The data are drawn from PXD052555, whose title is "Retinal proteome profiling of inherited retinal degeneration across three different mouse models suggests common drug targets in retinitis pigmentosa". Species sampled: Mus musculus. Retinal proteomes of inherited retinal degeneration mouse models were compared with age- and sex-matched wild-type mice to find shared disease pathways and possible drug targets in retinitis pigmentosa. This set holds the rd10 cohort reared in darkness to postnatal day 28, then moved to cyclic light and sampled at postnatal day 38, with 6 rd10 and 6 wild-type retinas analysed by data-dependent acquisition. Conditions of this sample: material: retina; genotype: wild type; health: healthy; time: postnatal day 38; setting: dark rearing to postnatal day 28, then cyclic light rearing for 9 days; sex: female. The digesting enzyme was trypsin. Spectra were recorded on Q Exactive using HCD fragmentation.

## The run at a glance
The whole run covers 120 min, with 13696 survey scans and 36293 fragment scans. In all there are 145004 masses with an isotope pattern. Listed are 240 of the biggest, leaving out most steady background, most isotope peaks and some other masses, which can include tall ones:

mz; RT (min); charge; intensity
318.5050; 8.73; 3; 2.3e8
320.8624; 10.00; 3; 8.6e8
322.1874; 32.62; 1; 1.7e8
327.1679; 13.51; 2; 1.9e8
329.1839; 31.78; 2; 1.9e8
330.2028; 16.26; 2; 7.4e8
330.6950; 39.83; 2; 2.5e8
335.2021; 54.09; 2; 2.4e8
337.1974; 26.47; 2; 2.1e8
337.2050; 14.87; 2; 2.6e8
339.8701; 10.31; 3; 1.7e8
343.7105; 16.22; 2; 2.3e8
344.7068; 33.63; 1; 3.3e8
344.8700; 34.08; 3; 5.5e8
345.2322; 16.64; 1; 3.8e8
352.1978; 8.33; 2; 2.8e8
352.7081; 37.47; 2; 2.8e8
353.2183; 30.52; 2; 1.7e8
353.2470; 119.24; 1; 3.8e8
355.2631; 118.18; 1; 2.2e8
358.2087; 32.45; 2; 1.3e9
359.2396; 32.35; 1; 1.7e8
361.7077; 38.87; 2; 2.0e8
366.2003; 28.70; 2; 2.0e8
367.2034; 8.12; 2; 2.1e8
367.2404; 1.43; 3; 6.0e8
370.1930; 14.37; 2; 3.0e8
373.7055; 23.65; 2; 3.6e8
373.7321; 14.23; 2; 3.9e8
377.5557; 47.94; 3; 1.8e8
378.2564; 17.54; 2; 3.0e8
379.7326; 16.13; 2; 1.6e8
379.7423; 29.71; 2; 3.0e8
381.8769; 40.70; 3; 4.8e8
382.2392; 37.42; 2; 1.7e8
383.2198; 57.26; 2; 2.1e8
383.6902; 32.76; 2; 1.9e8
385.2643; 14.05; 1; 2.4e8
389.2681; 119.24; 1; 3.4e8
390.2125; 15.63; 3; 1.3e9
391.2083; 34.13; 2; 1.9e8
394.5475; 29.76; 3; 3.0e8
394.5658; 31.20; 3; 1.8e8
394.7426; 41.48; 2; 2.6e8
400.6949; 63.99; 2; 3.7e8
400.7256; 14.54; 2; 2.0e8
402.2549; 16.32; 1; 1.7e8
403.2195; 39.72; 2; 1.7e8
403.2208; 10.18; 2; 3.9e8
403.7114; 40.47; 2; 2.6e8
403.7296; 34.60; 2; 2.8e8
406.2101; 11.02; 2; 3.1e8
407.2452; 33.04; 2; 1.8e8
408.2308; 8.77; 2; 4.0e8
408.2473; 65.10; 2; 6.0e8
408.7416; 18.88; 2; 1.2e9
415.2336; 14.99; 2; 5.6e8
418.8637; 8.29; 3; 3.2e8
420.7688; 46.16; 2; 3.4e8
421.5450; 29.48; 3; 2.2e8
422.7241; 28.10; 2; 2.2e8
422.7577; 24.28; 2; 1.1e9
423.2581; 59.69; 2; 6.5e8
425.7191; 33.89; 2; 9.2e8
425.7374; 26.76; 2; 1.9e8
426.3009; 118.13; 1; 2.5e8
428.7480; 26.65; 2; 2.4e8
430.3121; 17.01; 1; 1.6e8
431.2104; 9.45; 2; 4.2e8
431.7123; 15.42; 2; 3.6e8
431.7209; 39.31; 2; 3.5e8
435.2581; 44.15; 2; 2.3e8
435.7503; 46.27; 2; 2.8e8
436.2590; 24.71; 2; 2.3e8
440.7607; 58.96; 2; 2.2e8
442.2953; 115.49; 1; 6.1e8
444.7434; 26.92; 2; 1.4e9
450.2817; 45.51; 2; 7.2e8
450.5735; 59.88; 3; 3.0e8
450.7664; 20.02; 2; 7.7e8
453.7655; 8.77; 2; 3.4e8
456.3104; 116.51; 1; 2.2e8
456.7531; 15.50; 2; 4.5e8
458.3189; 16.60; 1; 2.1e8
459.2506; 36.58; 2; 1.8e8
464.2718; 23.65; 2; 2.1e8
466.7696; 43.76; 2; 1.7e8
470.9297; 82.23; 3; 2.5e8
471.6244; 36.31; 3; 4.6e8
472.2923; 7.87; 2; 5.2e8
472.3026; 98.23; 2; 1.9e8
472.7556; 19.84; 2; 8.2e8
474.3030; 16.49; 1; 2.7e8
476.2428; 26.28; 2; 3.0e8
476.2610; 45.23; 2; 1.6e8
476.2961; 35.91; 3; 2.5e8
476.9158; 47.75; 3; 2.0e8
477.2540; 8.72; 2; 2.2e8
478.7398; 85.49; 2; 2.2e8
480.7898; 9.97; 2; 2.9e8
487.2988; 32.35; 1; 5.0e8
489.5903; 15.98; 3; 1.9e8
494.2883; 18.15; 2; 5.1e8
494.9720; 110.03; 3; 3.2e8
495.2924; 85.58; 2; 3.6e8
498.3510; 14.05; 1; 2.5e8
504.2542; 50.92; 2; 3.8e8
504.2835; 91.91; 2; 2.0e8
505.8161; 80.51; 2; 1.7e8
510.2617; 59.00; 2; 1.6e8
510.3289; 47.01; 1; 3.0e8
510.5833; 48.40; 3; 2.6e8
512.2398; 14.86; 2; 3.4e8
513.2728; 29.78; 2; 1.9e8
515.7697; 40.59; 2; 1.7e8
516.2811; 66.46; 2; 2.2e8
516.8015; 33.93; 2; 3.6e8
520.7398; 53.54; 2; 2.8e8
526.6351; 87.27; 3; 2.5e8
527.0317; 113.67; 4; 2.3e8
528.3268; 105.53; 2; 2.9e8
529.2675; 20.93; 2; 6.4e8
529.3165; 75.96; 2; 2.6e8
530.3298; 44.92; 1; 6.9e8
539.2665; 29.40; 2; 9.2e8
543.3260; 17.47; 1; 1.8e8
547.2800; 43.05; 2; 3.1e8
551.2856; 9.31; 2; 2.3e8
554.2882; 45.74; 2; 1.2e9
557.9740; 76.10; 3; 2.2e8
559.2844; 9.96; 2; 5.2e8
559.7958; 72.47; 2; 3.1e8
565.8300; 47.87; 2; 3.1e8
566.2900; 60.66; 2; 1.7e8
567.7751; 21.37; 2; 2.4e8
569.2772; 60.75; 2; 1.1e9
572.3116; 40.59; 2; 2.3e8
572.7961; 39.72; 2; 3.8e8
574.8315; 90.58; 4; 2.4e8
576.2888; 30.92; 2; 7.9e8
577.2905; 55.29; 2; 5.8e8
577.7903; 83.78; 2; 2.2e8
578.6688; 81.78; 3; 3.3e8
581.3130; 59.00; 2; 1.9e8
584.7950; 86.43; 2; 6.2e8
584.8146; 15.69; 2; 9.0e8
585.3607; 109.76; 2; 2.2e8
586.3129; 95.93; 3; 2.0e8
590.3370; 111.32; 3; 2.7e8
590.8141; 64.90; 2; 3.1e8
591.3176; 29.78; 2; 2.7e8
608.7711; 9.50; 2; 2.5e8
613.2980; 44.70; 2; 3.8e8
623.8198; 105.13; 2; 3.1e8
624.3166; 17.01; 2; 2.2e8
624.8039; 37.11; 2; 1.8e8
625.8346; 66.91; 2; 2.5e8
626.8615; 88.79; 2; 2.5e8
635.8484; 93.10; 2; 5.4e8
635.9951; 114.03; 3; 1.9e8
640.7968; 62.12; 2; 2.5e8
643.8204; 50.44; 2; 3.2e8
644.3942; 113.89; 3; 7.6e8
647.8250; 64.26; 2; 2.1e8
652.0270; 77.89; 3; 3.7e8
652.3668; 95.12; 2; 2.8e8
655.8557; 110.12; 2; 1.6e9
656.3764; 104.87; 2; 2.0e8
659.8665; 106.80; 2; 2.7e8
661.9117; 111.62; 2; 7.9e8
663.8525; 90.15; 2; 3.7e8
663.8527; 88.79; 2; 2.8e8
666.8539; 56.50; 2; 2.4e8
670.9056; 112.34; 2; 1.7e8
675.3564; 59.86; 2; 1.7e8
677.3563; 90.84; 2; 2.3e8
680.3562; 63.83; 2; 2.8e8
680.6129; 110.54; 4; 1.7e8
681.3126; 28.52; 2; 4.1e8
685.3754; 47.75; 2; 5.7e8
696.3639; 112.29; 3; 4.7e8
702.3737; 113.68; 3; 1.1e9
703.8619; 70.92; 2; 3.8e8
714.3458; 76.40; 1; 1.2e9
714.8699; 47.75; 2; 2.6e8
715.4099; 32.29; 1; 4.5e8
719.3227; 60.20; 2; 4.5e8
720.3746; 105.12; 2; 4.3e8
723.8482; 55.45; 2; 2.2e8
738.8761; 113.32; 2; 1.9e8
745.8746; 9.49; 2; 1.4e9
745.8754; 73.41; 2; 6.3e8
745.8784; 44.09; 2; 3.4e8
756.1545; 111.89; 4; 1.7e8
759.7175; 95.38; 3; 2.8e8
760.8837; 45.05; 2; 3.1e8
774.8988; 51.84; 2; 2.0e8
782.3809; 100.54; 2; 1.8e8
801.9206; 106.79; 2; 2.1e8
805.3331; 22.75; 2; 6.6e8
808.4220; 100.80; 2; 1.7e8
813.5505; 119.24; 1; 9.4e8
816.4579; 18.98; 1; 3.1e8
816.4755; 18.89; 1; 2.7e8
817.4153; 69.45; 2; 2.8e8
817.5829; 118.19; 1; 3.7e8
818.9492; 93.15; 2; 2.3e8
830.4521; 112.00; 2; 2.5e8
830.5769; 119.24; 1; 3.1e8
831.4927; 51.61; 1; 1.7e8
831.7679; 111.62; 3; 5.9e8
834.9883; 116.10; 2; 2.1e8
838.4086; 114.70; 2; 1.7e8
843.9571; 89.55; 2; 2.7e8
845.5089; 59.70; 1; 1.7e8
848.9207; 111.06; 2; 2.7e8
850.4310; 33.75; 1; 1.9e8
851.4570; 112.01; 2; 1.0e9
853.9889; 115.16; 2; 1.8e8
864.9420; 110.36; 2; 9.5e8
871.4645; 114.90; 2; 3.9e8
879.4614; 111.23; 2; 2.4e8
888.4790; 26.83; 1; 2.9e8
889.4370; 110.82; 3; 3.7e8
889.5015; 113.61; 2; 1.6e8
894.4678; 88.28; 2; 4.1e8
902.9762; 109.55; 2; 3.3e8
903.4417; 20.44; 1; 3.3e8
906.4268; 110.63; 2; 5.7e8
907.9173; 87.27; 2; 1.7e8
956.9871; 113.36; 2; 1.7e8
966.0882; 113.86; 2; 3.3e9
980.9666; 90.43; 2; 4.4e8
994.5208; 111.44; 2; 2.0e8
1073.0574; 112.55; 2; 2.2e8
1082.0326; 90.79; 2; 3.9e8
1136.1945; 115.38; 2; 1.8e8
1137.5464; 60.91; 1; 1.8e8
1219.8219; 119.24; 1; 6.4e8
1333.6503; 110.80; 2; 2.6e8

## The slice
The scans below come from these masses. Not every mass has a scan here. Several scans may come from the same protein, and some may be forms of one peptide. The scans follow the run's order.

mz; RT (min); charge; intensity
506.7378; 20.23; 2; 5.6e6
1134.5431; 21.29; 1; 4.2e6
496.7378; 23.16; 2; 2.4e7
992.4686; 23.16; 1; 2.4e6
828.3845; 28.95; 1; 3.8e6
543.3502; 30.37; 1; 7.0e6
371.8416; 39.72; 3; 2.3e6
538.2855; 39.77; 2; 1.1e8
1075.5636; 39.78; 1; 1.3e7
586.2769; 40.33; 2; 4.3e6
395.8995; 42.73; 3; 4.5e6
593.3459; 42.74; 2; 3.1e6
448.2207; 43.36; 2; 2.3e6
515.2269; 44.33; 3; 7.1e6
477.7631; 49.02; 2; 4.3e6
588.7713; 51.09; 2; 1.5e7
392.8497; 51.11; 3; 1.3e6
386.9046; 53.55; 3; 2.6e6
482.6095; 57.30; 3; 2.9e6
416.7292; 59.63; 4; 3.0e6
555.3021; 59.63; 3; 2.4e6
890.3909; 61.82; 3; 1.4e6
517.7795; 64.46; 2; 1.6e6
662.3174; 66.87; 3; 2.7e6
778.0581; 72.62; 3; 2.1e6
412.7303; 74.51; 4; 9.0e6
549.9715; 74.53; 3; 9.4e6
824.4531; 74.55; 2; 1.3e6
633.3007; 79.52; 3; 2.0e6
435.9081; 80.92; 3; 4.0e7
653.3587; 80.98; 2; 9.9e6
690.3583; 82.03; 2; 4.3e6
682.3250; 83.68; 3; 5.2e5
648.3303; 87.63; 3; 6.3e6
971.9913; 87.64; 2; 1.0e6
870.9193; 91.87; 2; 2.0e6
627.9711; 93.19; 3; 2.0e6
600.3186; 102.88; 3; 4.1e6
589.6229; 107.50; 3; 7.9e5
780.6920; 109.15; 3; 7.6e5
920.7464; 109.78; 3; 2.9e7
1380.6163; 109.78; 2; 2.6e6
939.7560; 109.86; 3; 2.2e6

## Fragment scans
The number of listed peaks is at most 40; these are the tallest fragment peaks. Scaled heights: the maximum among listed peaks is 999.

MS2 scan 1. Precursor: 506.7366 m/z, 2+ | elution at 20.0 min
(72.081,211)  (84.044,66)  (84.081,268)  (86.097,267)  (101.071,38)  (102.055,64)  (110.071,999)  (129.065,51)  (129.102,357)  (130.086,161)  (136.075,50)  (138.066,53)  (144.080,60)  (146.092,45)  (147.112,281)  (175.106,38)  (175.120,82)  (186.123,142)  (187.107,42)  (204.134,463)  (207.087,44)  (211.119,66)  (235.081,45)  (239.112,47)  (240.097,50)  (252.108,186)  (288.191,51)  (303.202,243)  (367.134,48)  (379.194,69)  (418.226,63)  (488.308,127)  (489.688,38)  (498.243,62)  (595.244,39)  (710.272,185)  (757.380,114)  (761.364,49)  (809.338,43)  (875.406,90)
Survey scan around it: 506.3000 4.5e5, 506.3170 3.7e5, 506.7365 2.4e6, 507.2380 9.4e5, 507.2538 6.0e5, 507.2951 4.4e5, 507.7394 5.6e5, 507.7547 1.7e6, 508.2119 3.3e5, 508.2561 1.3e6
Proposed sequence: HNDLDDVGK
Probability: 99%
Other candidates: none close
Matched peaks: Imm-V = 72.081, Imm-K-NH3 = 84.081, Imm-L/I = 86.097, Imm-H = 110.071, y1-H2O = 129.102, y1-NH3 = 130.086, y1 = 147.112, y2-H2O = 186.123, y2-NH3 = 187.107, y2 = 204.134, b2-NH3 = 235.081, b2 = 252.108, y3 = 303.202, b3 = 367.134, y4 = 418.226, b5 = 595.244, b6 = 710.272, y7 = 761.364, b7 = 809.338, y8 = 875.406

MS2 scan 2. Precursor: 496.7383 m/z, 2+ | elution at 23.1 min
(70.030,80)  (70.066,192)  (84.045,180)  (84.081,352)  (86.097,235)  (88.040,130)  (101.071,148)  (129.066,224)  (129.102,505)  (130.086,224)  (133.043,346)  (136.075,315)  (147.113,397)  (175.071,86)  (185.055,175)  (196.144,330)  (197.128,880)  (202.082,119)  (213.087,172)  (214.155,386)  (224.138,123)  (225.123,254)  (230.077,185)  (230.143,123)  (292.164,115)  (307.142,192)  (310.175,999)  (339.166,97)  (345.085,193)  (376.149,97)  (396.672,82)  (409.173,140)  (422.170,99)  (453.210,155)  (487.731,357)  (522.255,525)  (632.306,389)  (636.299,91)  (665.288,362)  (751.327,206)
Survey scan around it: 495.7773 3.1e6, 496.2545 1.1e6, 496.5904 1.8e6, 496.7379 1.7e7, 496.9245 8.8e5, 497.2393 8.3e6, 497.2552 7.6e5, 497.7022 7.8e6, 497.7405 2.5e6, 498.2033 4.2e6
Proposed sequence: QIDNPDYK
Probability: 99%
Other candidates: none close
Matched peaks: Imm-P = 70.066, Imm-Q-NH3 = 84.045, Imm-K-NH3 = 84.081, Imm-L/I = 86.097, Imm-D = 88.040, a1 = 101.071, y1-H2O = 129.102, y1-NH3 = 130.086, Imm-Y = 136.075, y1 = 147.113, int DN-CO = 202.082, int PD = 213.087, a2 = 214.155, b2-H2O = 224.138, b2-NH3 = 225.123, int DN = 230.077, y2-H2O = 292.164, y2 = 310.175, b3-H2O = 339.166, int PDY = 376.149, b4-H2O = 453.210, parent-H2O^2 = 487.731, y4 = 522.255, y5 = 636.299, b6-H2O = 665.288, y6 = 751.327

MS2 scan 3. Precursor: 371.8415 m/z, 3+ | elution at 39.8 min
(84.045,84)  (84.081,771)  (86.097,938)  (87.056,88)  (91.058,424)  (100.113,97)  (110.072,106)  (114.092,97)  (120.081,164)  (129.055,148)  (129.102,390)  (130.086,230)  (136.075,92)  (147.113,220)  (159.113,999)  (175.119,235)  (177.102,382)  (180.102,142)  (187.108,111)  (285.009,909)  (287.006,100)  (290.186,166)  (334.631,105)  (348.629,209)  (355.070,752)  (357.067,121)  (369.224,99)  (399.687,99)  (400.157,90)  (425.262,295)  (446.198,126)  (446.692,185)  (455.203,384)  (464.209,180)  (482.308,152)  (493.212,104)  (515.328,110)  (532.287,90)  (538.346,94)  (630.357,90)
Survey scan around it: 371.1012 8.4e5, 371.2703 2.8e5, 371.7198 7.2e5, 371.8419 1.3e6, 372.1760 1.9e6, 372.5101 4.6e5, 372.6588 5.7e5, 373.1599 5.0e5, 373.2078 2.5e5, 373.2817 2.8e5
Proposed sequence: SVEAAAELSAK with a calcium ion in place of two protons (+37.947 Da) (unlocalised)
Probability: 40%
Other candidates: none close
Matched peaks: Imm-E-H2O = 84.045, Imm-K-NH3 = 84.081, Imm-L/I = 86.097, y1-H2O = 129.102, y1-NH3 = 130.086, y1 = 147.113, a2 = 159.113, b2 = 187.108, y8^2 = 399.687, y9-H2O^2 = 455.203, y9^2 = 464.209

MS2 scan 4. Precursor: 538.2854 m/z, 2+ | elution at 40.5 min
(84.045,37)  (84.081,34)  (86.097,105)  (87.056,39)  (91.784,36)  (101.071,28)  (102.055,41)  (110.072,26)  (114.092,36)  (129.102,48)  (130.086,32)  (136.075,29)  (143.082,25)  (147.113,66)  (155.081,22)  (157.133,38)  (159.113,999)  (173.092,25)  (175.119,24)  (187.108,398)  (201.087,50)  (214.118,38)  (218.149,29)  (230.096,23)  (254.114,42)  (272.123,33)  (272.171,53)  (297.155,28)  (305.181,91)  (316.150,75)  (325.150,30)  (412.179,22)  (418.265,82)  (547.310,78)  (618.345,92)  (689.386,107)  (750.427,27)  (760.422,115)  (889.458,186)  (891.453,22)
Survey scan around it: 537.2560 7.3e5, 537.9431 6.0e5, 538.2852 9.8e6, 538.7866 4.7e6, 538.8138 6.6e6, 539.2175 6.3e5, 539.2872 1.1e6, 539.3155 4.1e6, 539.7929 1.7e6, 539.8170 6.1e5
Proposed sequence: SVEAAAELSAK
Probability: 99%
Other candidates: none close
Matched peaks: Imm-E-H2O = 84.045, Imm-K-NH3 = 84.081, Imm-L/I = 86.097, Imm-E = 102.055, y1-H2O = 129.102, y1-NH3 = 130.086, int AA = 143.082, y1 = 147.113, a2 = 159.113, int EA-CO = 173.092, b2 = 187.108, int EA = 201.087, int AAA = 214.118, y2 = 218.149, int EAA-H2O = 254.114, int EAA = 272.123, y3 = 305.181, b3 = 316.150, y4 = 418.265, y5 = 547.310, y6 = 618.345, y7 = 689.386, y8 = 760.422, y9 = 889.458

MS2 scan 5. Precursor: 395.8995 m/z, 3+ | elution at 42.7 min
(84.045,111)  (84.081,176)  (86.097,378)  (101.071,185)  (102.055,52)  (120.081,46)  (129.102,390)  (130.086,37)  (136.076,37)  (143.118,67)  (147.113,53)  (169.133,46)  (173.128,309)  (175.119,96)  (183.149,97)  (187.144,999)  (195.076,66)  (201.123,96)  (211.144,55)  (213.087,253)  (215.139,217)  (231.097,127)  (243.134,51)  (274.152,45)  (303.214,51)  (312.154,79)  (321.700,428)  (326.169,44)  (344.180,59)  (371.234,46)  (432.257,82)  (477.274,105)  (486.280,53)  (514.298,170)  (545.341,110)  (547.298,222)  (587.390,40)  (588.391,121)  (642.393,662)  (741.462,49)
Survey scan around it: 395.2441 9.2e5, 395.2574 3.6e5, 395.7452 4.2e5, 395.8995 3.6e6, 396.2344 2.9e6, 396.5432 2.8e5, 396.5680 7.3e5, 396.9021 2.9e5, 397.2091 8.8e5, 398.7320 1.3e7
Proposed sequence: TLETVPLERK
Probability: 99%
Other candidates: none close
Matched peaks: Imm-E-H2O = 84.045, Imm-K-NH3 = 84.081, Imm-L/I = 86.097, Imm-E = 102.055, y1-H2O = 129.102, y1-NH3 = 130.086, y1 = 147.113, int TV-CO = 173.128, int PL-CO = 183.149, a2 = 187.144, int TV = 201.123, int PL = 211.144, int ET-H2O = 213.087, b2 = 215.139, int ET = 231.097, int LE = 243.134, y2 = 303.214, y5^2 = 321.700, b3-H2O = 326.169, b3 = 344.180, y6^2 = 371.234, y3 = 432.257, y8-H2O^2 = 477.274, y8^2 = 486.280, y4 = 545.341, y5 = 642.393, y6 = 741.462

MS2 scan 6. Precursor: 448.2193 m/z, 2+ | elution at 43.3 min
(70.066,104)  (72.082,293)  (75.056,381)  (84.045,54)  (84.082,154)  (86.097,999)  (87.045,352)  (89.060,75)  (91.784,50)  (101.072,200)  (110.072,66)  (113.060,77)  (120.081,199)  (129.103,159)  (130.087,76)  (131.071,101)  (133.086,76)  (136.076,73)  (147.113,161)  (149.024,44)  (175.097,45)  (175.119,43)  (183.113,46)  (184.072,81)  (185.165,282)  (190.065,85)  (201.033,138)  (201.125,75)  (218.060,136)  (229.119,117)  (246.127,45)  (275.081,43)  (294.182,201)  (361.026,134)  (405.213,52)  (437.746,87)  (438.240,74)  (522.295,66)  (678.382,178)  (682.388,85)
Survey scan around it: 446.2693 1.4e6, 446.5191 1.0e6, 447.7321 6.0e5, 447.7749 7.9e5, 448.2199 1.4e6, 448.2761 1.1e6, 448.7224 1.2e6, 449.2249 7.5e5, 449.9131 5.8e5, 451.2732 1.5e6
Proposed sequence: GC[Carbamidomethyl]GVVEFK
Probability: 99%
Other candidates: none close
Matched peaks: Imm-V = 72.082, Imm-E-H2O = 84.045, Imm-K-NH3 = 84.082, Imm-F = 120.081, y1-H2O = 129.103, y1-NH3 = 130.087, y1 = 147.113, a2 = 190.065, b2 = 218.060, b3 = 275.081, y2 = 294.182, y3-H2O = 405.213, y4 = 522.295, y6 = 678.382

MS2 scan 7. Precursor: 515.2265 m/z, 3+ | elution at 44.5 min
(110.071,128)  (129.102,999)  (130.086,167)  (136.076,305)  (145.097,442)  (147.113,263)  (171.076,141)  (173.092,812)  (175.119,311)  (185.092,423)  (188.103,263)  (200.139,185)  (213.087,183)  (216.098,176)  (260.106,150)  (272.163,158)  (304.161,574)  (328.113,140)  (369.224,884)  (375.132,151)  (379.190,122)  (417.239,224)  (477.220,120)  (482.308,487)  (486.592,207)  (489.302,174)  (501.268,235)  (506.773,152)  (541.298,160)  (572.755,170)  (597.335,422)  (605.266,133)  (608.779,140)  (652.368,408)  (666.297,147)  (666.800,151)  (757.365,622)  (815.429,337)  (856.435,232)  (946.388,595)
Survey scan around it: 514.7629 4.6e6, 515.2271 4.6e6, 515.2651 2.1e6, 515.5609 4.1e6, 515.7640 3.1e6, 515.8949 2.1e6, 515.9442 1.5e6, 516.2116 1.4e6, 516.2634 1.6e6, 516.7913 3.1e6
Proposed sequence: DPDAAKPEDWDER
Probability: 99%
Other candidates: none close
Matched peaks: y1 = 175.119, a2 = 185.092, b2 = 213.087, y2 = 304.161, b3 = 328.113, y4 = 605.266, y10^2 = 608.779, y11^2 = 666.297, y11^2 13C = 666.800, y7 = 946.388
Another precursor seems to contribute: TAVC[Carbamidomethyl]DIPPR/2 at m/z 514.76, with b2 = 173.092, y3 = 369.224, y4 = 482.308, y5 = 597.335, y6 = 757.365, y7 = 856.435

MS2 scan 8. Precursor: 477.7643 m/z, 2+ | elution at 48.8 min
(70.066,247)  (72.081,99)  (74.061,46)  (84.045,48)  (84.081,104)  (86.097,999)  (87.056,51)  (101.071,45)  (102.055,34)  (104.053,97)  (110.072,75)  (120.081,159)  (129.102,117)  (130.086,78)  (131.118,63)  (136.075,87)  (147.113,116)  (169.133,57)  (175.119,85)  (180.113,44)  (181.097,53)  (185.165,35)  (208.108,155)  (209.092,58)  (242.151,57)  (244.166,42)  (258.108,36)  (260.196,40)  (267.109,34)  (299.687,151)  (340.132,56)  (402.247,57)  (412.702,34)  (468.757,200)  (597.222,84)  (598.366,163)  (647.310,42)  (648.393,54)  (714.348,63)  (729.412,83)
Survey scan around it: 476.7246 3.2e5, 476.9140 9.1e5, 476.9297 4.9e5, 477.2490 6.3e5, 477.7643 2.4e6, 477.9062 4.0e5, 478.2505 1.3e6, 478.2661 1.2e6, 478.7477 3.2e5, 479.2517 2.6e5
Proposed sequence: QPMPVNIR
Probability: 99%
Other candidates: none close
Matched peaks: Imm-P = 70.066, Imm-V = 72.081, Imm-Q-NH3 = 84.045, Imm-L/I = 86.097, Imm-N = 87.056, a1 = 101.071, Imm-M = 104.053, y1 = 175.119, b2-H2O = 208.108, b2-NH3 = 209.092, y5^2 = 299.687, b3-NH3 = 340.132, y3 = 402.247, parent-H2O^2 = 468.757, y5 = 598.366, y6 = 729.412

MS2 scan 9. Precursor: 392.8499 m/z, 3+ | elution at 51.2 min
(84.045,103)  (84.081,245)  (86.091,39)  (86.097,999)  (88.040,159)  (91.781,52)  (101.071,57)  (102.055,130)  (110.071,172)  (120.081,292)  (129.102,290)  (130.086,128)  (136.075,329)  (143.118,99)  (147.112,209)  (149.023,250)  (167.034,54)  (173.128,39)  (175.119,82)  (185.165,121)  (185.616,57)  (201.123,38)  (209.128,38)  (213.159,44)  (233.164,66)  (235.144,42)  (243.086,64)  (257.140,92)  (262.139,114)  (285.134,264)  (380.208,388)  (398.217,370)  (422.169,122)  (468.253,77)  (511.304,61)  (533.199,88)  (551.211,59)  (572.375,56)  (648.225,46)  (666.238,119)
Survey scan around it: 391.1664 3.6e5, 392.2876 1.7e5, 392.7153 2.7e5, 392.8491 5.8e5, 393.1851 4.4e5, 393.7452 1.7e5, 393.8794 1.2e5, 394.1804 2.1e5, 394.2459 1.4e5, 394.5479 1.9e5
Proposed sequence: HFILDEC[Carbamidomethyl]DK
Probability: 99%
Other candidates: none close
Matched peaks: Imm-E-H2O = 84.045, Imm-K-NH3 = 84.081, Imm-L/I = 86.097, Imm-D = 88.040, Imm-E = 102.055, Imm-H = 110.071, Imm-F = 120.081, y1-H2O = 129.102, y1-NH3 = 130.086, y1 = 147.112, a2 = 257.140, y2 = 262.139, b2 = 285.134, b3-H2O = 380.208, b3 = 398.217, y3 = 422.169, b4 = 511.304, y4-H2O = 533.199, y4 = 551.211, y5-H2O = 648.225, y5 = 666.238

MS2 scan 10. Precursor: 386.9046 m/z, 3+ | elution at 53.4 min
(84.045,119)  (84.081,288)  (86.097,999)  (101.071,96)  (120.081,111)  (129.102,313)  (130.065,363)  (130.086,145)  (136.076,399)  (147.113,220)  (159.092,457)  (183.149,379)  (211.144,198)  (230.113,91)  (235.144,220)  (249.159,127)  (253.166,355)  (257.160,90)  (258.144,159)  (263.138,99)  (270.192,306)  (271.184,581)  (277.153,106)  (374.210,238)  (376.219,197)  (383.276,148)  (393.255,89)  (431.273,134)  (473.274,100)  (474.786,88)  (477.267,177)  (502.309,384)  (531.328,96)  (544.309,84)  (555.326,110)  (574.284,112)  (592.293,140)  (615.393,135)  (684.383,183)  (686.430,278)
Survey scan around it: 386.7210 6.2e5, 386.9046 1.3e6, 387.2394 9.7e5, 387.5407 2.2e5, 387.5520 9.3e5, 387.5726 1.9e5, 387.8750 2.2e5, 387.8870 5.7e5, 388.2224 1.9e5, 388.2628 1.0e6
Proposed sequence: PLYVALAQRK
Probability: 98%
Other candidates: none close
Matched peaks: Imm-Q-NH3 = 84.045, Imm-K-NH3 = 84.081, Imm-L/I = 86.097, Imm-Q = 101.071, y1-H2O = 129.102, y1-NH3 = 130.086, Imm-Y = 136.076, y1 = 147.113, a2 = 183.149, b2 = 211.144, int YV-CO = 235.144, int LY-CO = 249.159, int YV = 263.138, int LY = 277.153, b3 = 374.210, y7^2 = 393.255, y3 = 431.273, b4 = 473.274, y8^2 = 474.786, y4 = 502.309, y9^2 = 531.328, b5 = 544.309, y5 = 615.393, y6 = 686.430

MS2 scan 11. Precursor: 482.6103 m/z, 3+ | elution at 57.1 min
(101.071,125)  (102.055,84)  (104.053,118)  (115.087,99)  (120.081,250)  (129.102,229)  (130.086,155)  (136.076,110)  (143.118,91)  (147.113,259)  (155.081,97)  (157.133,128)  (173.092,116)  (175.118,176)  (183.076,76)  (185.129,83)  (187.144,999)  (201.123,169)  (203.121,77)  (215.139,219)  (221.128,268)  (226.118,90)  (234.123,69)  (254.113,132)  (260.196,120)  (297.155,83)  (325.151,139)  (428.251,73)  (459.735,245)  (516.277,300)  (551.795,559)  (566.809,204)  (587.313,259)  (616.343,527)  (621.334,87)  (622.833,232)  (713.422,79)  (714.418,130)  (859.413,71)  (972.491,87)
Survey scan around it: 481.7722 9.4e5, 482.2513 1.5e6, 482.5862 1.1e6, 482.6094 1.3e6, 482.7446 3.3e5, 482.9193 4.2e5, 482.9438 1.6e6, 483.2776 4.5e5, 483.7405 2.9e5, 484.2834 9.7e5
Proposed sequence: TLVMEQRSQILK
Probability: 90%
Other candidates: none close
Matched peaks: Imm-Q = 101.071, Imm-E = 102.055, Imm-M = 104.053, y1-H2O = 129.102, y1-NH3 = 130.086, y1 = 147.113, y3^2 = 187.144, b2 = 215.139, y2 = 260.196, y7-NH3^2 = 428.251, y9^2 = 566.809, y10^2 = 616.343

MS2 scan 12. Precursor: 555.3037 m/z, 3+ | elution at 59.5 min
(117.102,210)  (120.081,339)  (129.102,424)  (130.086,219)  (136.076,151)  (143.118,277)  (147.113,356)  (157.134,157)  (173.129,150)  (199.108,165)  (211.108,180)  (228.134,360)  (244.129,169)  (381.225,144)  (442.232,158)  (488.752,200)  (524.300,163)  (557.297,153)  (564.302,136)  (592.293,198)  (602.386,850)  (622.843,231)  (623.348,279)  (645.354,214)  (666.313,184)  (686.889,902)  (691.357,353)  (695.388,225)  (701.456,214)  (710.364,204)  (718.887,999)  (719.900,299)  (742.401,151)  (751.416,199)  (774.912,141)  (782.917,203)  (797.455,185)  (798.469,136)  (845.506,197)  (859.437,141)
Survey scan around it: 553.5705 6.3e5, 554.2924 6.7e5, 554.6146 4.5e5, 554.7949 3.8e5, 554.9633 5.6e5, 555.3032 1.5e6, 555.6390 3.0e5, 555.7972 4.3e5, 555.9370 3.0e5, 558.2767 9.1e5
Proposed sequence: VQFLELNM[Oxidation]RRDVK
Probability: 90%
Other candidates: none close
Matched peaks: Imm-F = 120.081, y1-H2O = 129.102, y1-NH3 = 130.086, y1 = 147.113, b2-NH3 = 211.108, b2 = 228.134, y10^2 = 645.354, y11-CH4SO^2 = 686.889, y11^2 = 718.887, y12^2 = 782.917

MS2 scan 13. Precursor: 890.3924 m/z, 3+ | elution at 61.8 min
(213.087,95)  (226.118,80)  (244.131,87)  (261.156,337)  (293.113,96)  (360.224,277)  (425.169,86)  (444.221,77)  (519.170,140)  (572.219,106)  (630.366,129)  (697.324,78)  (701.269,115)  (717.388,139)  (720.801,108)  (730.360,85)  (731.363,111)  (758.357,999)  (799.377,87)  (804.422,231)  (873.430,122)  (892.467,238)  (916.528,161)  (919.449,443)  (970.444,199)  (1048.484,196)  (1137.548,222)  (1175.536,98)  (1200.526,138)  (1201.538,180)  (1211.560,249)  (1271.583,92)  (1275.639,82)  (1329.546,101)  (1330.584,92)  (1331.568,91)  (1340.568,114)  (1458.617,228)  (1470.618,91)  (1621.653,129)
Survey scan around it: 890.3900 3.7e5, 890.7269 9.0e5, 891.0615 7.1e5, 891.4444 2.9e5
Proposed sequence: ASERWQPDTEEEYEDSSGNVVNK
Probability: 99%
Other candidates: none close
Matched peaks: int PD = 213.087, int QP = 226.118, y2-NH3 = 244.131, y2 = 261.156, int EY = 293.113, y3 = 360.224, b4 = 444.221, int PDTEE = 572.219, y6 = 630.366, y7 = 717.388, b12-H2O^2 = 720.801, a6 = 730.360, b6 = 758.357, y8 = 804.422, y9 = 919.449, b8 = 970.444, y10 = 1048.484, b10 = 1200.526, b10 13C = 1201.538, y11 = 1211.560, b12 = 1458.617

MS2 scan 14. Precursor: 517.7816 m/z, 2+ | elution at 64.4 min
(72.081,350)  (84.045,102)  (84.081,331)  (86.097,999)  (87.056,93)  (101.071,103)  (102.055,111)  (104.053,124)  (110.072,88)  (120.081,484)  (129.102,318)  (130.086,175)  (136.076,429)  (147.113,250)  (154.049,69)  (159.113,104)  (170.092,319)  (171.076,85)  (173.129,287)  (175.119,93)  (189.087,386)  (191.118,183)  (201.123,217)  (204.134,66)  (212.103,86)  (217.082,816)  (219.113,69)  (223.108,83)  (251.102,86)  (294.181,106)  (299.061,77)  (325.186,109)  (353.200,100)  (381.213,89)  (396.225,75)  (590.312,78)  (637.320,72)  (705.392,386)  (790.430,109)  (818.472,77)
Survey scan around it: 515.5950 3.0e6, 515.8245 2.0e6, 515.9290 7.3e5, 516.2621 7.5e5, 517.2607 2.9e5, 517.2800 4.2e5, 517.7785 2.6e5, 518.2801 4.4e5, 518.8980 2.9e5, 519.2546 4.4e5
Proposed sequence: SELPNLAYK
Probability: 99%
Other candidates: none close
Matched peaks: Imm-E-H2O = 84.045, Imm-K-NH3 = 84.081, Imm-L/I = 86.097, Imm-N = 87.056, Imm-E = 102.055, y1-H2O = 129.102, y1-NH3 = 130.086, Imm-Y = 136.076, y1 = 147.113, a2 = 189.087, int PN = 212.103, b2 = 217.082, int LPN = 325.186, y6^2 = 353.200, y3 = 381.213, int PNLA = 396.225, b6-NH3 = 637.320, y6 = 705.392, y7 = 818.472

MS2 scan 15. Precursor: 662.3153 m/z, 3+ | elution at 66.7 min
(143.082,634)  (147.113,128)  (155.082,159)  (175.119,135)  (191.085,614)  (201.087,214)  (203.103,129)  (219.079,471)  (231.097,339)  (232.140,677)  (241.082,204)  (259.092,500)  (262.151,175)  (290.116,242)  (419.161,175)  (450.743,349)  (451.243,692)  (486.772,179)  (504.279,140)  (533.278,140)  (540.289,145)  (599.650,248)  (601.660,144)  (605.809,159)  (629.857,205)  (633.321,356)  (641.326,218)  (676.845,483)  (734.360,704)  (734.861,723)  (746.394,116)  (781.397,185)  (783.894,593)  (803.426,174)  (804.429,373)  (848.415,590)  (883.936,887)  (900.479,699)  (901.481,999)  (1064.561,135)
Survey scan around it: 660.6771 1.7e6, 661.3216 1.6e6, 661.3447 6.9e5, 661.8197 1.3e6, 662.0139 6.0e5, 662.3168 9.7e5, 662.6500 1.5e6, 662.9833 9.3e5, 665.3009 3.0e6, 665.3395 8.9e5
Proposed sequence: SMAEVDAAMAARPHSIDGR
Probability: 99%
Other candidates: none close
Matched peaks: int AA = 143.082, y1 = 175.119, a2 = 191.085, int AE = 201.087, b2 = 219.079, y2 = 232.140, b3 = 290.116, b4 = 419.161, y10^2 = 540.289, y11^2 = 605.809, y12^2 = 641.326, y13^2 = 676.845, y14^2 = 734.360, y14^2 13C = 734.861, y7 = 781.397, y15^2 = 783.894, y16^2 = 848.415, y17^2 = 883.936

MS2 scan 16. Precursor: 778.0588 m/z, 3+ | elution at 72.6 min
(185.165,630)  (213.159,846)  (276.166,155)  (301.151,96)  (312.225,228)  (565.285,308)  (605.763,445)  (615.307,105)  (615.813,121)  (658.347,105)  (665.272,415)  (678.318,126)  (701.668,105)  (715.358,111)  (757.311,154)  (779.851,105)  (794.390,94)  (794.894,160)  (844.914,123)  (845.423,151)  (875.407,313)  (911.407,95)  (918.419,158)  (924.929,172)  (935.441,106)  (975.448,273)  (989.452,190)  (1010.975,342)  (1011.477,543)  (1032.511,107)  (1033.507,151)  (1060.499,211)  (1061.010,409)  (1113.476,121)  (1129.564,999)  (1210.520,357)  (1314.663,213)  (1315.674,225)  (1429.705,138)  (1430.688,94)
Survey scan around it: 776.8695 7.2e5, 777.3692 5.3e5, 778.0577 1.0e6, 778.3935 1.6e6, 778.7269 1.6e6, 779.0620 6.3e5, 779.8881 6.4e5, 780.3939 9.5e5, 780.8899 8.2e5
Proposed sequence: VLVATC[Carbamidomethyl]TSAN[Deamidated]GKPPSAVSWETR
Probability: 98%
Other candidates: none close
Matched peaks: a2 = 185.165, b2 = 213.159, y2 = 276.166, int N[Deamidated]GK = 301.151, b3 = 312.225, y10^2 = 565.285, y5 = 678.318, y13^2 = 715.358, y15^2 = 794.390, y15^2 13C = 794.894, y16^2 = 844.914, y16^2 13C = 845.423, y8-NH3 = 918.419, y17^2 = 924.929, y8 = 935.441, y18^2 = 975.448, y19^2 = 1010.975, y19^2 13C = 1011.477, y9 = 1032.511, y20^2 = 1060.499, y10 = 1129.564, y12 = 1314.663, y12 13C = 1315.674, y13 = 1429.705

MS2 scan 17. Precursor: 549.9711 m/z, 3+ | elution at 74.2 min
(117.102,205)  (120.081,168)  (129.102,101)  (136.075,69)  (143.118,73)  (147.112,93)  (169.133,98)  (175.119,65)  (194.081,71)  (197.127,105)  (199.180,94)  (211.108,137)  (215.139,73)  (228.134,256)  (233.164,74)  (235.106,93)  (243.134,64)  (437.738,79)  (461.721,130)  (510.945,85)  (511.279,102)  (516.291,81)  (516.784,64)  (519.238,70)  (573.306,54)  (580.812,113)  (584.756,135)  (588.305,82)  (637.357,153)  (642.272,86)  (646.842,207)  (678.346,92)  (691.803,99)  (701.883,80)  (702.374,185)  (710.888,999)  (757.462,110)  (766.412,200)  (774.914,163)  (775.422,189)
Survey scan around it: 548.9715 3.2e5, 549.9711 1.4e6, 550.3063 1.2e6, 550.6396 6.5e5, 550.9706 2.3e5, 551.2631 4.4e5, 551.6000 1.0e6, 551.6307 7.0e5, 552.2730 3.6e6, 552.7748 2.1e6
Against scan 12, the neutral mass is about 16.00 Da lighter. Shared peaks include scan 12's b2 and y1. Moved by the same mass, divided by the ion's charge: that scan's y10^2 to 637.357, y11^2 to 710.888, y12^2 to 774.914.
Proposed sequence: VQFLELNMRRDVK
Probability: 99%
Other candidates: none close
Matched peaks: Imm-F = 120.081, y1-H2O = 129.102, y1 = 147.112, b2-NH3 = 211.108, int LE-CO = 215.139, b2 = 228.134, int LE = 243.134, y8^2 = 516.291, y9^2 = 580.812, y10^2 = 637.357, y11-H2O^2 = 701.883, y11-NH3^2 = 702.374, y11^2 = 710.888, y12^2 = 774.914, y12^2 13C = 775.422

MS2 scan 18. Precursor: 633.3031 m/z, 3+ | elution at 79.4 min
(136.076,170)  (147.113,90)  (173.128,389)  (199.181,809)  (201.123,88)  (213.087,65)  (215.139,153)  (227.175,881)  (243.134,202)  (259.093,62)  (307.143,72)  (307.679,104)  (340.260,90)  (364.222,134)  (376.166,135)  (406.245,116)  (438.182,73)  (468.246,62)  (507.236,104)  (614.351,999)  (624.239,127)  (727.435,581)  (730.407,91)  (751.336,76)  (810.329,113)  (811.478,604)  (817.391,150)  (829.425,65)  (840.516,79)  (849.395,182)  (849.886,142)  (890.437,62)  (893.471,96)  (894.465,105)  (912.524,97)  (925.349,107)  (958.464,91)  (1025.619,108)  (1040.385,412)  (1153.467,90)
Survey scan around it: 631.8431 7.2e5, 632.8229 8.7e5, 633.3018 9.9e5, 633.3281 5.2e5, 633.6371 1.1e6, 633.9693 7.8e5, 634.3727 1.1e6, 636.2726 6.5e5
Proposed sequence: SIDVDRGFLSGPM[Oxidation]GSGMR
Probability: 55%
Other candidates: none close
Matched peaks: a2 = 173.128, b2 = 201.123, y7^2 = 376.166, y5 = 507.236, y7 = 751.336, y16-CH4SO^2 = 817.391, y16^2 = 849.395, b8 = 890.437

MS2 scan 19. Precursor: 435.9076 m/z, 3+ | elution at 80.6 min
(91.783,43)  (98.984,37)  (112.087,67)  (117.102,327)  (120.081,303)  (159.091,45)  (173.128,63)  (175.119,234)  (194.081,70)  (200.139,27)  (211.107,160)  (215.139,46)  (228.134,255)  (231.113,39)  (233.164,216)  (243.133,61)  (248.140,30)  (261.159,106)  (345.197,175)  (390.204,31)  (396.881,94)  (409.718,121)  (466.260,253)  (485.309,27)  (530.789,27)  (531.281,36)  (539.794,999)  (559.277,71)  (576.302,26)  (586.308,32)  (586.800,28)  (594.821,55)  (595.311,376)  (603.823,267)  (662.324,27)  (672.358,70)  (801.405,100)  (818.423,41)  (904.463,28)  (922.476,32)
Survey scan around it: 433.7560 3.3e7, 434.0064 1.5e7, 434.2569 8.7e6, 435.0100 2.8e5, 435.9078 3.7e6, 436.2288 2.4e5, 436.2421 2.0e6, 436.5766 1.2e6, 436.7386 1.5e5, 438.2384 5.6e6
Against scan 17, this peptide measures about 342.19 Da lighter. The peaks in common include scan 17's b2. Moved by the same mass, divided by the ion's charge: that scan's y8^2 to 345.197 (y5^2 here), y9^2 to 409.718 (y6^2 here), y10^2 to 466.260 (y7^2 here), y11^2 to 539.794 (y8^2 here), y12^2 to 603.823 (y9^2 here).
Proposed sequence: VQFLELNMRR
Probability: 99%
Other candidates: none close
Matched peaks: Imm-R-NH3 = 112.087, Imm-F = 120.081, y1 = 175.119, a2 = 200.139, b2-NH3 = 211.107, int LE-CO = 215.139, b2 = 228.134, int FL-CO = 233.164, int LE = 243.133, int FL = 261.159, y5^2 = 345.197, int FLE = 390.204, y6^2 = 409.718, y7^2 = 466.260, y8-H2O^2 = 530.789, y8-NH3^2 = 531.281, y8^2 = 539.794, y4-NH3 = 559.277, y4 = 576.302, y9-H2O^2 = 594.821, y9-NH3^2 = 595.311, y9^2 = 603.823, y5-NH3 = 672.358, y6-NH3 = 801.405, y6 = 818.423

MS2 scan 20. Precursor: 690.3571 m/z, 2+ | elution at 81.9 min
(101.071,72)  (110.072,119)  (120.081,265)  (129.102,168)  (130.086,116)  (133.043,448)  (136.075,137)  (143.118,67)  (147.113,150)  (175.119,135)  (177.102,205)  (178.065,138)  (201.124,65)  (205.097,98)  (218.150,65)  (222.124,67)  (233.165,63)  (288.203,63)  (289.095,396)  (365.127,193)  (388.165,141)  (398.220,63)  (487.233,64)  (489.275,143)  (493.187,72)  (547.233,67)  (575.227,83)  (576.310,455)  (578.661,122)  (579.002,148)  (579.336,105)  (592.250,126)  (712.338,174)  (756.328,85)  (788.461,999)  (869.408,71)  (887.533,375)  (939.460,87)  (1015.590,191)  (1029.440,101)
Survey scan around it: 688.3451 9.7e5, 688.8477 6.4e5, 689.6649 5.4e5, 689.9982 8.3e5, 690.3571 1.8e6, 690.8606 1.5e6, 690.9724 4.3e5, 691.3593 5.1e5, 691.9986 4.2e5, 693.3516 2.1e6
Proposed sequence: GFC[Carbamidomethyl]QVVISSNLR
Probability: 99%
Other candidates: none close
Matched peaks: Imm-Q = 101.071, Imm-F = 120.081, Imm-C(cam) = 133.043, y1 = 175.119, a2 = 177.102, int IS = 201.124, b2 = 205.097, y2 = 288.203, int C[Carbamidomethyl]Q = 289.095, b3 = 365.127, int C[Carbamidomethyl]QV = 388.165, int C[Carbamidomethyl]QVV = 487.233, y4 = 489.275, b4 = 493.187, b5-NH3 = 575.227, y5 = 576.310, b5 = 592.250, y7 = 788.461, y8 = 887.533, y9 = 1015.590

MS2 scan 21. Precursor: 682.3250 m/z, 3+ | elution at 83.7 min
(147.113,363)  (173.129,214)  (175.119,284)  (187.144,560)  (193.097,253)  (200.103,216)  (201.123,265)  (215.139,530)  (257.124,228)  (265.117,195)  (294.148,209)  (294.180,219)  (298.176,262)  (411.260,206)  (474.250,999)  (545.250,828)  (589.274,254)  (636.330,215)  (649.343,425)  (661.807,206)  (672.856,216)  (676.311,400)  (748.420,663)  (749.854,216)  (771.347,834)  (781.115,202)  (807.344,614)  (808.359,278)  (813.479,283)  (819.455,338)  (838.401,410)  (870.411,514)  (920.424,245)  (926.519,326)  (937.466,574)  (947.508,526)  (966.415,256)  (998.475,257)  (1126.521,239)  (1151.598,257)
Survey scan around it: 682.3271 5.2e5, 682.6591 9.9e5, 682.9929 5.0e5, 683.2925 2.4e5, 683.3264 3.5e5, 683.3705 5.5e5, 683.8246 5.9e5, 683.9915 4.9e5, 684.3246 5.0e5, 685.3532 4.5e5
Proposed sequence: MRIFTVAQMDDNSIQM[Oxidation]K with an M+1 precursor
Probability: 95%
Other candidates: none close
Matched peaks: y1 = 147.113, b3^2 = 201.123, y2 = 294.148, b5 = 649.343, parent-NH3^3 = 676.311, b6 = 748.420, b7 = 819.455, y15-NH3^2 = 870.411, b8 = 947.508, y8 = 966.415

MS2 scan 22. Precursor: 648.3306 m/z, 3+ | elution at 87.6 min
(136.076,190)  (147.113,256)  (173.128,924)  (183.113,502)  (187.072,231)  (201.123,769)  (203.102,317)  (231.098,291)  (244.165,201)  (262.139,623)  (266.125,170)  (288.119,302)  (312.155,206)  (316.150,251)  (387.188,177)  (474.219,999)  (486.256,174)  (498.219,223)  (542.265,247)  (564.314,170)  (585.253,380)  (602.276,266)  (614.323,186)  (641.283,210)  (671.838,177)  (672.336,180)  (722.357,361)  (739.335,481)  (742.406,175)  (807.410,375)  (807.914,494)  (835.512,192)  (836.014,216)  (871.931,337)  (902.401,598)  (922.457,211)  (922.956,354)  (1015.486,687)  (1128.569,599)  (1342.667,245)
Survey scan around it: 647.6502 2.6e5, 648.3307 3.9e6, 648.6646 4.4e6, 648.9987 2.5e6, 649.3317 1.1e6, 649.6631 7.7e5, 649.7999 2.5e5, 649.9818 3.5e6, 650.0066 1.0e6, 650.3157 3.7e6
Proposed sequence: VTEGLTDVILYHQPDDK
Probability: 99%
Other candidates: none close
Matched peaks: Imm-Y = 136.076, y1 = 147.113, a2 = 173.128, b2-H2O = 183.113, int EG = 187.072, b2 = 201.123, int TE-CO = 203.102, int TE = 231.098, y2 = 262.139, int HQ = 266.125, int TEG = 288.119, b3-H2O = 312.155, int TDV = 316.150, b4 = 387.188, y4 = 474.219, y5-NH3 = 585.253, y5 = 602.276, y10^2 = 614.323, y11^2 = 671.838, y11^2 13C = 672.336, y12^2 = 722.357, y6 = 739.335, y14^2 = 807.410, y14^2 13C = 807.914, y15^2 = 871.931, y7 = 902.401, y16^2 = 922.457, y16^2 13C = 922.956, y8 = 1015.486, y9 = 1128.569, y11 = 1342.667

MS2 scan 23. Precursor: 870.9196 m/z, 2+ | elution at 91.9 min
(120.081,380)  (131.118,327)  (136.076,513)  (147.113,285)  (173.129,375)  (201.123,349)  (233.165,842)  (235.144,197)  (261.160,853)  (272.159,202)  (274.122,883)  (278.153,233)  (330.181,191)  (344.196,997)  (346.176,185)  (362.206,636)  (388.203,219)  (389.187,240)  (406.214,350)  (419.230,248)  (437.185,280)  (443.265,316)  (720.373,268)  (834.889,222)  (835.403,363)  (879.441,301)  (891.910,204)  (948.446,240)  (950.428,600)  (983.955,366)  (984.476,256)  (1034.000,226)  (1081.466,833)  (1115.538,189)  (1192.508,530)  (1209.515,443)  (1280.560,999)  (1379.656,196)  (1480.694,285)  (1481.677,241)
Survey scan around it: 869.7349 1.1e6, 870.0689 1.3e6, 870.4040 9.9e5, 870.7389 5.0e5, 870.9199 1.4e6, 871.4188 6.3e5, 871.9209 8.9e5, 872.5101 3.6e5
Proposed sequence: IFTVAQMDDNSIQMK
Probability: 99%
Other candidates: none close
Matched peaks: Imm-F = 120.081, y1 = 147.113, int TV-CO = 173.129, int TV = 201.123, a2 = 233.165, b2 = 261.160, int TVA = 272.159, y2 = 278.153, b3-H2O = 344.196, b3 = 362.206, y3-H2O = 388.203, y3-NH3 = 389.187, y3 = 406.214, int FTVA = 419.230, b4-H2O = 443.265, y6 = 720.373, y7 = 835.403, y8 = 950.428, y9 = 1081.466, y10-NH3 = 1192.508, y10 = 1209.515, y11 = 1280.560, y13 = 1480.694

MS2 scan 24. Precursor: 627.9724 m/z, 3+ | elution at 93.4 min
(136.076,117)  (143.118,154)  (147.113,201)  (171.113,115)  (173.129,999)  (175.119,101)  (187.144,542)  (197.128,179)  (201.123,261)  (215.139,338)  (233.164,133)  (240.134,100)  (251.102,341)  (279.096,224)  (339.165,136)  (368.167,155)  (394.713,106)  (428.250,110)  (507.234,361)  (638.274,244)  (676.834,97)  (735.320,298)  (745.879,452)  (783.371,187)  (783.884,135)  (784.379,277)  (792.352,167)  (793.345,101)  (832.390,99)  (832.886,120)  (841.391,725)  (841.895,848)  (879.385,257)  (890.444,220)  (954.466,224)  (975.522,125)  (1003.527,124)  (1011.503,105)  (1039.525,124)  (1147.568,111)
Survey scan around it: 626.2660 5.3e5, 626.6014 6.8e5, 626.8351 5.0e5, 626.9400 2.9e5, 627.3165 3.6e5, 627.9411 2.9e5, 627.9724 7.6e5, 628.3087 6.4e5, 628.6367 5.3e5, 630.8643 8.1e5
Proposed sequence: SIDVDRGFLSGPMGSGMR
Probability: 99%
Other candidates: none close
Matched peaks: a2 = 173.129, y1 = 175.119, b2 = 201.123, y7^2 = 368.167, y5 = 507.234, y6 = 638.274, y13^2 = 676.834, y7 = 735.320, y15^2 = 783.884, y8 = 792.352, y16-H2O^2 = 832.390, y16-NH3^2 = 832.886, y16^2 = 841.391, y16^2 13C = 841.895, y9 = 879.385, b8 = 890.444, a9 = 975.522, b9 = 1003.527, b11 = 1147.568

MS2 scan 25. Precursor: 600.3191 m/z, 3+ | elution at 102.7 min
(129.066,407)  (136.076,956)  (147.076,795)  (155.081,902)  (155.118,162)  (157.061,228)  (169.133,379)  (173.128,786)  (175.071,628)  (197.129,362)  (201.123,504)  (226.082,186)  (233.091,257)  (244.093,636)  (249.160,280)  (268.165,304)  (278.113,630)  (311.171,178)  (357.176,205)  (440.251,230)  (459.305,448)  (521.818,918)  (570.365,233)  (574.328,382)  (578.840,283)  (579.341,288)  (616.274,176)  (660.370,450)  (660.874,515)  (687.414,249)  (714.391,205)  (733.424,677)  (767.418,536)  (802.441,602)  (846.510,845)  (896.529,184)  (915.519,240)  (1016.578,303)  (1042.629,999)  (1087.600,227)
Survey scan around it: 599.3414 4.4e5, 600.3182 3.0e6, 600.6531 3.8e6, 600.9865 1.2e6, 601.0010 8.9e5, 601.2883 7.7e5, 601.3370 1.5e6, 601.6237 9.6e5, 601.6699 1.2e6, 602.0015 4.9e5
Proposed sequence: not identified

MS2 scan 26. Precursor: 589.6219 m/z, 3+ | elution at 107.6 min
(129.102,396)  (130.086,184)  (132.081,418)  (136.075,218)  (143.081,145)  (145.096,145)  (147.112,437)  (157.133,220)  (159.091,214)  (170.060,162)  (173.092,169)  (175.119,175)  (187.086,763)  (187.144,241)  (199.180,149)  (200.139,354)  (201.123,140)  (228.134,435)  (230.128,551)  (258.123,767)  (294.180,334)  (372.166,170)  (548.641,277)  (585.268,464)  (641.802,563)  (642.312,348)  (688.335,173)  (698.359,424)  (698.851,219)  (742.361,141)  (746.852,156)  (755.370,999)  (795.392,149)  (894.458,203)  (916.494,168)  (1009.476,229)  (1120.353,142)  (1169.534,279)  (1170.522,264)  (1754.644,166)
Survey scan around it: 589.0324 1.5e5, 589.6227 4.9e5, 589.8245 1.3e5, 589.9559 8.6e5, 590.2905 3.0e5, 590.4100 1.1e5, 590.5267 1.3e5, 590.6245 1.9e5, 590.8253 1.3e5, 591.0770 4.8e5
Proposed sequence: AWNLIC[Carbamidomethyl]DVSREEFK
Probability: 99%
Other candidates: none close
Matched peaks: y1-H2O = 129.102, y1-NH3 = 130.086, y1 = 147.112, Imm-W = 159.091, int NL-CO = 200.139, int NL = 228.134, a2 = 230.128, b2 = 258.123, y2 = 294.180, b3 = 372.166, y9^2 = 585.268, y10^2 = 641.802, y11^2 = 698.359, y12-NH3^2 = 746.852, y12^2 = 755.370, y6 = 795.392, y7 = 894.458, y8 = 1009.476, y9 = 1169.534

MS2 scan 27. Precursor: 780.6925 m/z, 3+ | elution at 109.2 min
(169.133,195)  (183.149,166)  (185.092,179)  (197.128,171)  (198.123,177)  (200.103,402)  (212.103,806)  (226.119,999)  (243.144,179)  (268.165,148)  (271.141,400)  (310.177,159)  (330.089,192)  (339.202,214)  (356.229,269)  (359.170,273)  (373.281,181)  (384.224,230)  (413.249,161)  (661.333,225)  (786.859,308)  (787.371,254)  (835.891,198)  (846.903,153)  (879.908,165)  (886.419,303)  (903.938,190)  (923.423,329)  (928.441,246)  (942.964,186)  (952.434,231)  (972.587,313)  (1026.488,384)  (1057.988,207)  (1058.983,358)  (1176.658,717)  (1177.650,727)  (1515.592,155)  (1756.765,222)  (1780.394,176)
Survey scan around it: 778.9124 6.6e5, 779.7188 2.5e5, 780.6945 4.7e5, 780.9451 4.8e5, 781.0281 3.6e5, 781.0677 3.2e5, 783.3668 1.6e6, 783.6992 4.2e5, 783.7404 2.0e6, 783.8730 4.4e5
Proposed sequence: PQPNFPSPEYM[Oxidation]IFDHEFTK
Probability: 75%
Other candidates: PQPNFPSP[Oxidation]EYMIFDHEFTK (prob. 10%)
The doubt is over which residue is modified.
Matched peaks for the first candidate: a2 = 198.123, b2 = 226.119, int PNF = 359.170, y5 = 661.333, y12^2 = 786.859, y7 = 923.423, y15^2 = 952.434, y17^2 = 1057.988

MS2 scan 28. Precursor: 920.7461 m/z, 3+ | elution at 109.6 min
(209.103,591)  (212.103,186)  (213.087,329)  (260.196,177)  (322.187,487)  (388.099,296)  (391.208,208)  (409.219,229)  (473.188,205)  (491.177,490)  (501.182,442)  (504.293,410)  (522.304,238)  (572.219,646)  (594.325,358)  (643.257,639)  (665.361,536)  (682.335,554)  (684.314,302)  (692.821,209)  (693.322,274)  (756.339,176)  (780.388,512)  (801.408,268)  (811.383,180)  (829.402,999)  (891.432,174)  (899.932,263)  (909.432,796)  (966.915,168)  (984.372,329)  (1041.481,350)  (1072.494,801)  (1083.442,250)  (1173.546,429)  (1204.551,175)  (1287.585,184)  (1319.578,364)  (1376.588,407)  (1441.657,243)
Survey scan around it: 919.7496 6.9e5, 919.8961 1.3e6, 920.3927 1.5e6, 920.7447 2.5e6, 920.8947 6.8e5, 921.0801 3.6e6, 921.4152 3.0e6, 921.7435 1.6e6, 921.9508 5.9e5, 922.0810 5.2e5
Proposed sequence: AHLSIC[Carbamidomethyl]FPDYDGPNTYEDAGNYIK
Probability: 99%
Other candidates: none close
Matched peaks: b2 = 209.103, int PN = 212.103, int PD = 213.087, y2 = 260.196, b3 = 322.187, b4-H2O = 391.208, b4 = 409.219, int PDYD = 491.177, b5-H2O = 504.293, b5 = 522.304, y5 = 594.325, y6 = 665.361, b6 = 682.335, y12-NH3^2 = 684.314, y12^2 = 692.821, y12^2 13C = 693.322, y7 = 780.388, a7 = 801.408, b7 = 829.402, y8 = 909.432, b9 = 1041.481, y9 = 1072.494, y10 = 1173.546, b10 = 1204.551, y11 = 1287.585, b11 = 1319.578, b12 = 1376.588, y13 = 1441.657

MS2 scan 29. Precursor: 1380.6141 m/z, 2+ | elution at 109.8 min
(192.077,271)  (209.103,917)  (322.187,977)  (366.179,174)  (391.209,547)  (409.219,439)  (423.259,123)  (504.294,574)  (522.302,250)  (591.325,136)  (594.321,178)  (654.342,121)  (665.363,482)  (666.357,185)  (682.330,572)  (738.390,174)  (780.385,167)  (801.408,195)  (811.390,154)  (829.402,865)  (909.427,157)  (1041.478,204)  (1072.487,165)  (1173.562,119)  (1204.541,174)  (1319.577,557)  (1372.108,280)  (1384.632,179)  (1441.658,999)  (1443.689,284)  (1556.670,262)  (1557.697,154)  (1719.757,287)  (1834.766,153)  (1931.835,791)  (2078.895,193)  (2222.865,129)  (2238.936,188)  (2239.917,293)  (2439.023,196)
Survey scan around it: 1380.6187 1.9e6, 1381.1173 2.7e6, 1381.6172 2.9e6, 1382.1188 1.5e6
The same neutral mass as scan 28, in a different charge state and at about the same time. The peaks in common include that scan's b10, b11, y5, y6, y7, y8, y9 and y13.
Proposed sequence: AHLSIC[Carbamidomethyl]FPDYDGPNTYEDAGNYIK
Probability: 99%
Other candidates: none close
Matched peaks: b2 = 209.103, b3 = 322.187, b4-H2O = 391.209, b4 = 409.219, y3 = 423.259, b5-H2O = 504.294, b5 = 522.302, y5 = 594.321, y6 = 665.363, b6 = 682.330, y7 = 780.385, a7 = 801.408, b7-H2O = 811.390, b7 = 829.402, y8 = 909.427, b9 = 1041.478, y9 = 1072.487, b10 = 1204.541, b11 = 1319.577, parent-NH3^2 = 1372.108, y12 = 1384.632, y13 = 1441.658, y14 = 1556.670, y15 = 1719.757, y16 = 1834.766, y17 = 1931.835, y18 = 2078.895, y19 = 2238.936, y21 = 2439.023

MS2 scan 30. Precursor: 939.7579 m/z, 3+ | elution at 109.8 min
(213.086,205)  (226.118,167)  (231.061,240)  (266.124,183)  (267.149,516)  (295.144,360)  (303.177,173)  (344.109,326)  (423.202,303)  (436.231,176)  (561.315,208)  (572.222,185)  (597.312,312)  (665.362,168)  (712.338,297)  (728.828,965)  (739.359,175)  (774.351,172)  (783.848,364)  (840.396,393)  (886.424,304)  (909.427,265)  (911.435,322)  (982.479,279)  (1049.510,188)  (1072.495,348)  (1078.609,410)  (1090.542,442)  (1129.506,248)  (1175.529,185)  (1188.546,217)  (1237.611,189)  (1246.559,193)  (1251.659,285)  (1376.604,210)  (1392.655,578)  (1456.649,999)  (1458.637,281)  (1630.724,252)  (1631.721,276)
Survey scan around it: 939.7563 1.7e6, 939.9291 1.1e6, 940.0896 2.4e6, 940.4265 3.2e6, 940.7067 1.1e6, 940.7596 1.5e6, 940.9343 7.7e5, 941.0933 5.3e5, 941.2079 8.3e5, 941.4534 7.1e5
Proposed sequence: AH[Carbamidomethyl]LSIC[Carbamidomethyl]FPDYDGPNTYEDAGNYIK
Probability: 25%
Other candidates: [Carbamidomethyl]-AHLSIC[Carbamidomethyl]FPDYDGPNTYEDAGNYIK (prob. 15%)
The doubt is over which residue is modified.
Matched peaks for the first candidate: b2 = 266.124, b5-H2O = 561.315, y6 = 665.362, y13-H2O^2 = 712.338, b6 = 739.359, b7 = 886.424, y8 = 909.427, y9 = 1072.495, b11 = 1376.604

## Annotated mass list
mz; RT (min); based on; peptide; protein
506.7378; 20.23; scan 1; HNDLDDVGK; Aars1
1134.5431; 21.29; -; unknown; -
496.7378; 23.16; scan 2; QIDNPDYK; Calr
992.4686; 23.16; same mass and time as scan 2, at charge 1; QIDNPDYK; Calr
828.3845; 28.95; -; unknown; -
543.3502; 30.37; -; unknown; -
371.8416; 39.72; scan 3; SVEAAAELSAK and a calcium ion in place of two protons (+37.947 Da), position not fixed by the fragments (only a guess); Ptms, if the peptide is right
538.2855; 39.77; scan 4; SVEAAAELSAK; Ptms
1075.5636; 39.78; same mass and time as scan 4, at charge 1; SVEAAAELSAK; Ptms
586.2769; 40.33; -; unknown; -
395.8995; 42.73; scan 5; TLETVPLERK; Hnrnpa2b1
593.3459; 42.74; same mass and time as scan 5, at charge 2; TLETVPLERK; Hnrnpa2b1
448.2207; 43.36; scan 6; GC[Carbamidomethyl]GVVEFK; Myef2
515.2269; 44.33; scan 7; DPDAAKPEDWDER; Calr
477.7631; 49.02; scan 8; QPMPVNIR; Chtop
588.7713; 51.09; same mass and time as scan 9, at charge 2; HFILDEC[Carbamidomethyl]DK; Ddx39b
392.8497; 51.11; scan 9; HFILDEC[Carbamidomethyl]DK; Ddx39b
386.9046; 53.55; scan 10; PLYVALAQRK; Pabpc1 (or a close relative)
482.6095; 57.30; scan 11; TLVMEQRSQILK; Slc12a5
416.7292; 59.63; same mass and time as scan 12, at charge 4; VQFLELNM[Oxidation]RRDVK; Gnat1
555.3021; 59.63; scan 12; VQFLELNM[Oxidation]RRDVK; Gnat1
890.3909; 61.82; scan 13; ASERWQPDTEEEYEDSSGNVVNK; Sf3a3
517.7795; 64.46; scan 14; SELPNLAYK; Abhd10
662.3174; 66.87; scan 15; SMAEVDAAMAARPHSIDGR; Hnrnpa2b1
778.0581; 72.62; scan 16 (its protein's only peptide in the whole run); VLVATC[Carbamidomethyl]TSAN[Deamidated]GKPPSAVSWETR; Nectin1 (rests on one peptide)
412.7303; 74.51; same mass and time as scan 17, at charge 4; VQFLELNMRRDVK; Gnat1
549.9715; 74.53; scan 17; VQFLELNMRRDVK; Gnat1
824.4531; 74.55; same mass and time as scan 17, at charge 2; VQFLELNMRRDVK; Gnat1
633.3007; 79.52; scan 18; SIDVDRGFLSGPM[Oxidation]GSGMR (uncertain); Myef2, if the peptide is right
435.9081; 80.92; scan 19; VQFLELNMRR; Gnat1
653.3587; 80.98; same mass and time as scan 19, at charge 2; VQFLELNMRR; Gnat1
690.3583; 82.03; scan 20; GFC[Carbamidomethyl]QVVISSNLR; Slc12a5
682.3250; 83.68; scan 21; MRIFTVAQMDDNSIQM[Oxidation]K with an M+1 precursor; Slc12a5 (or a close relative)
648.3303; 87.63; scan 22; VTEGLTDVILYHQPDDK; Syncrip
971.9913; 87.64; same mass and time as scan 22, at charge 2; VTEGLTDVILYHQPDDK; Syncrip
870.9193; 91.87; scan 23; IFTVAQMDDNSIQMK; Slc12a5 (or a close relative)
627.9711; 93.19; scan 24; SIDVDRGFLSGPMGSGMR; Myef2
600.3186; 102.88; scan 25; unknown; -
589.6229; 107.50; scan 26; AWNLIC[Carbamidomethyl]DVSREEFK; Rars1
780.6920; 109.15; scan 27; PQPNFPSPEYM[Oxidation]IFDHEFTK (site uncertain); Uso1
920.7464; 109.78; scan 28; AHLSIC[Carbamidomethyl]FPDYDGPNTYEDAGNYIK; Gnat1
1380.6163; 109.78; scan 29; AHLSIC[Carbamidomethyl]FPDYDGPNTYEDAGNYIK; Gnat1
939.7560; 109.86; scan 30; AH[Carbamidomethyl]LSIC[Carbamidomethyl]FPDYDGPNTYEDAGNYIK (only a guess); Gnat1, if the peptide is right

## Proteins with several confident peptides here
- Scans 2 and 7: 2 peptides of Calreticulin (Calr, P14211). These scans cover residues 210-222 and 279-286 of its 416 residues.
- Scans 5 and 15: 2 peptides of Heterogeneous nuclear ribonucleoproteins A2/B1 (Hnrnpa2b1, O88569). These scans cover residues 4-13 and 71-89 of its 353 residues.
- Scans 6 and 24: 2 peptides of Myelin expression factor 2 (Myef2, Q8C854). These scans cover residues 133-140 and 489-506 of its 591 residues. Scan 18 may belong here too.
- Scans 11, 20, 21 and 23: 4 peptides of Solute carrier family 12 member 5 (Slc12a5, Q91V14). These scans cover residues 763-774, 879-895 and 929-940 of its 1138 residues. 2 of the peptides could also come from a close relative.
- Scans 12, 17, 19, 28 and 29: 3 peptides of Guanine nucleotide-binding protein G(t) subunit alpha-1 (Gnat1, P20612). These scans cover residues 277-313 of its 350 residues. Scan 30 may belong here too.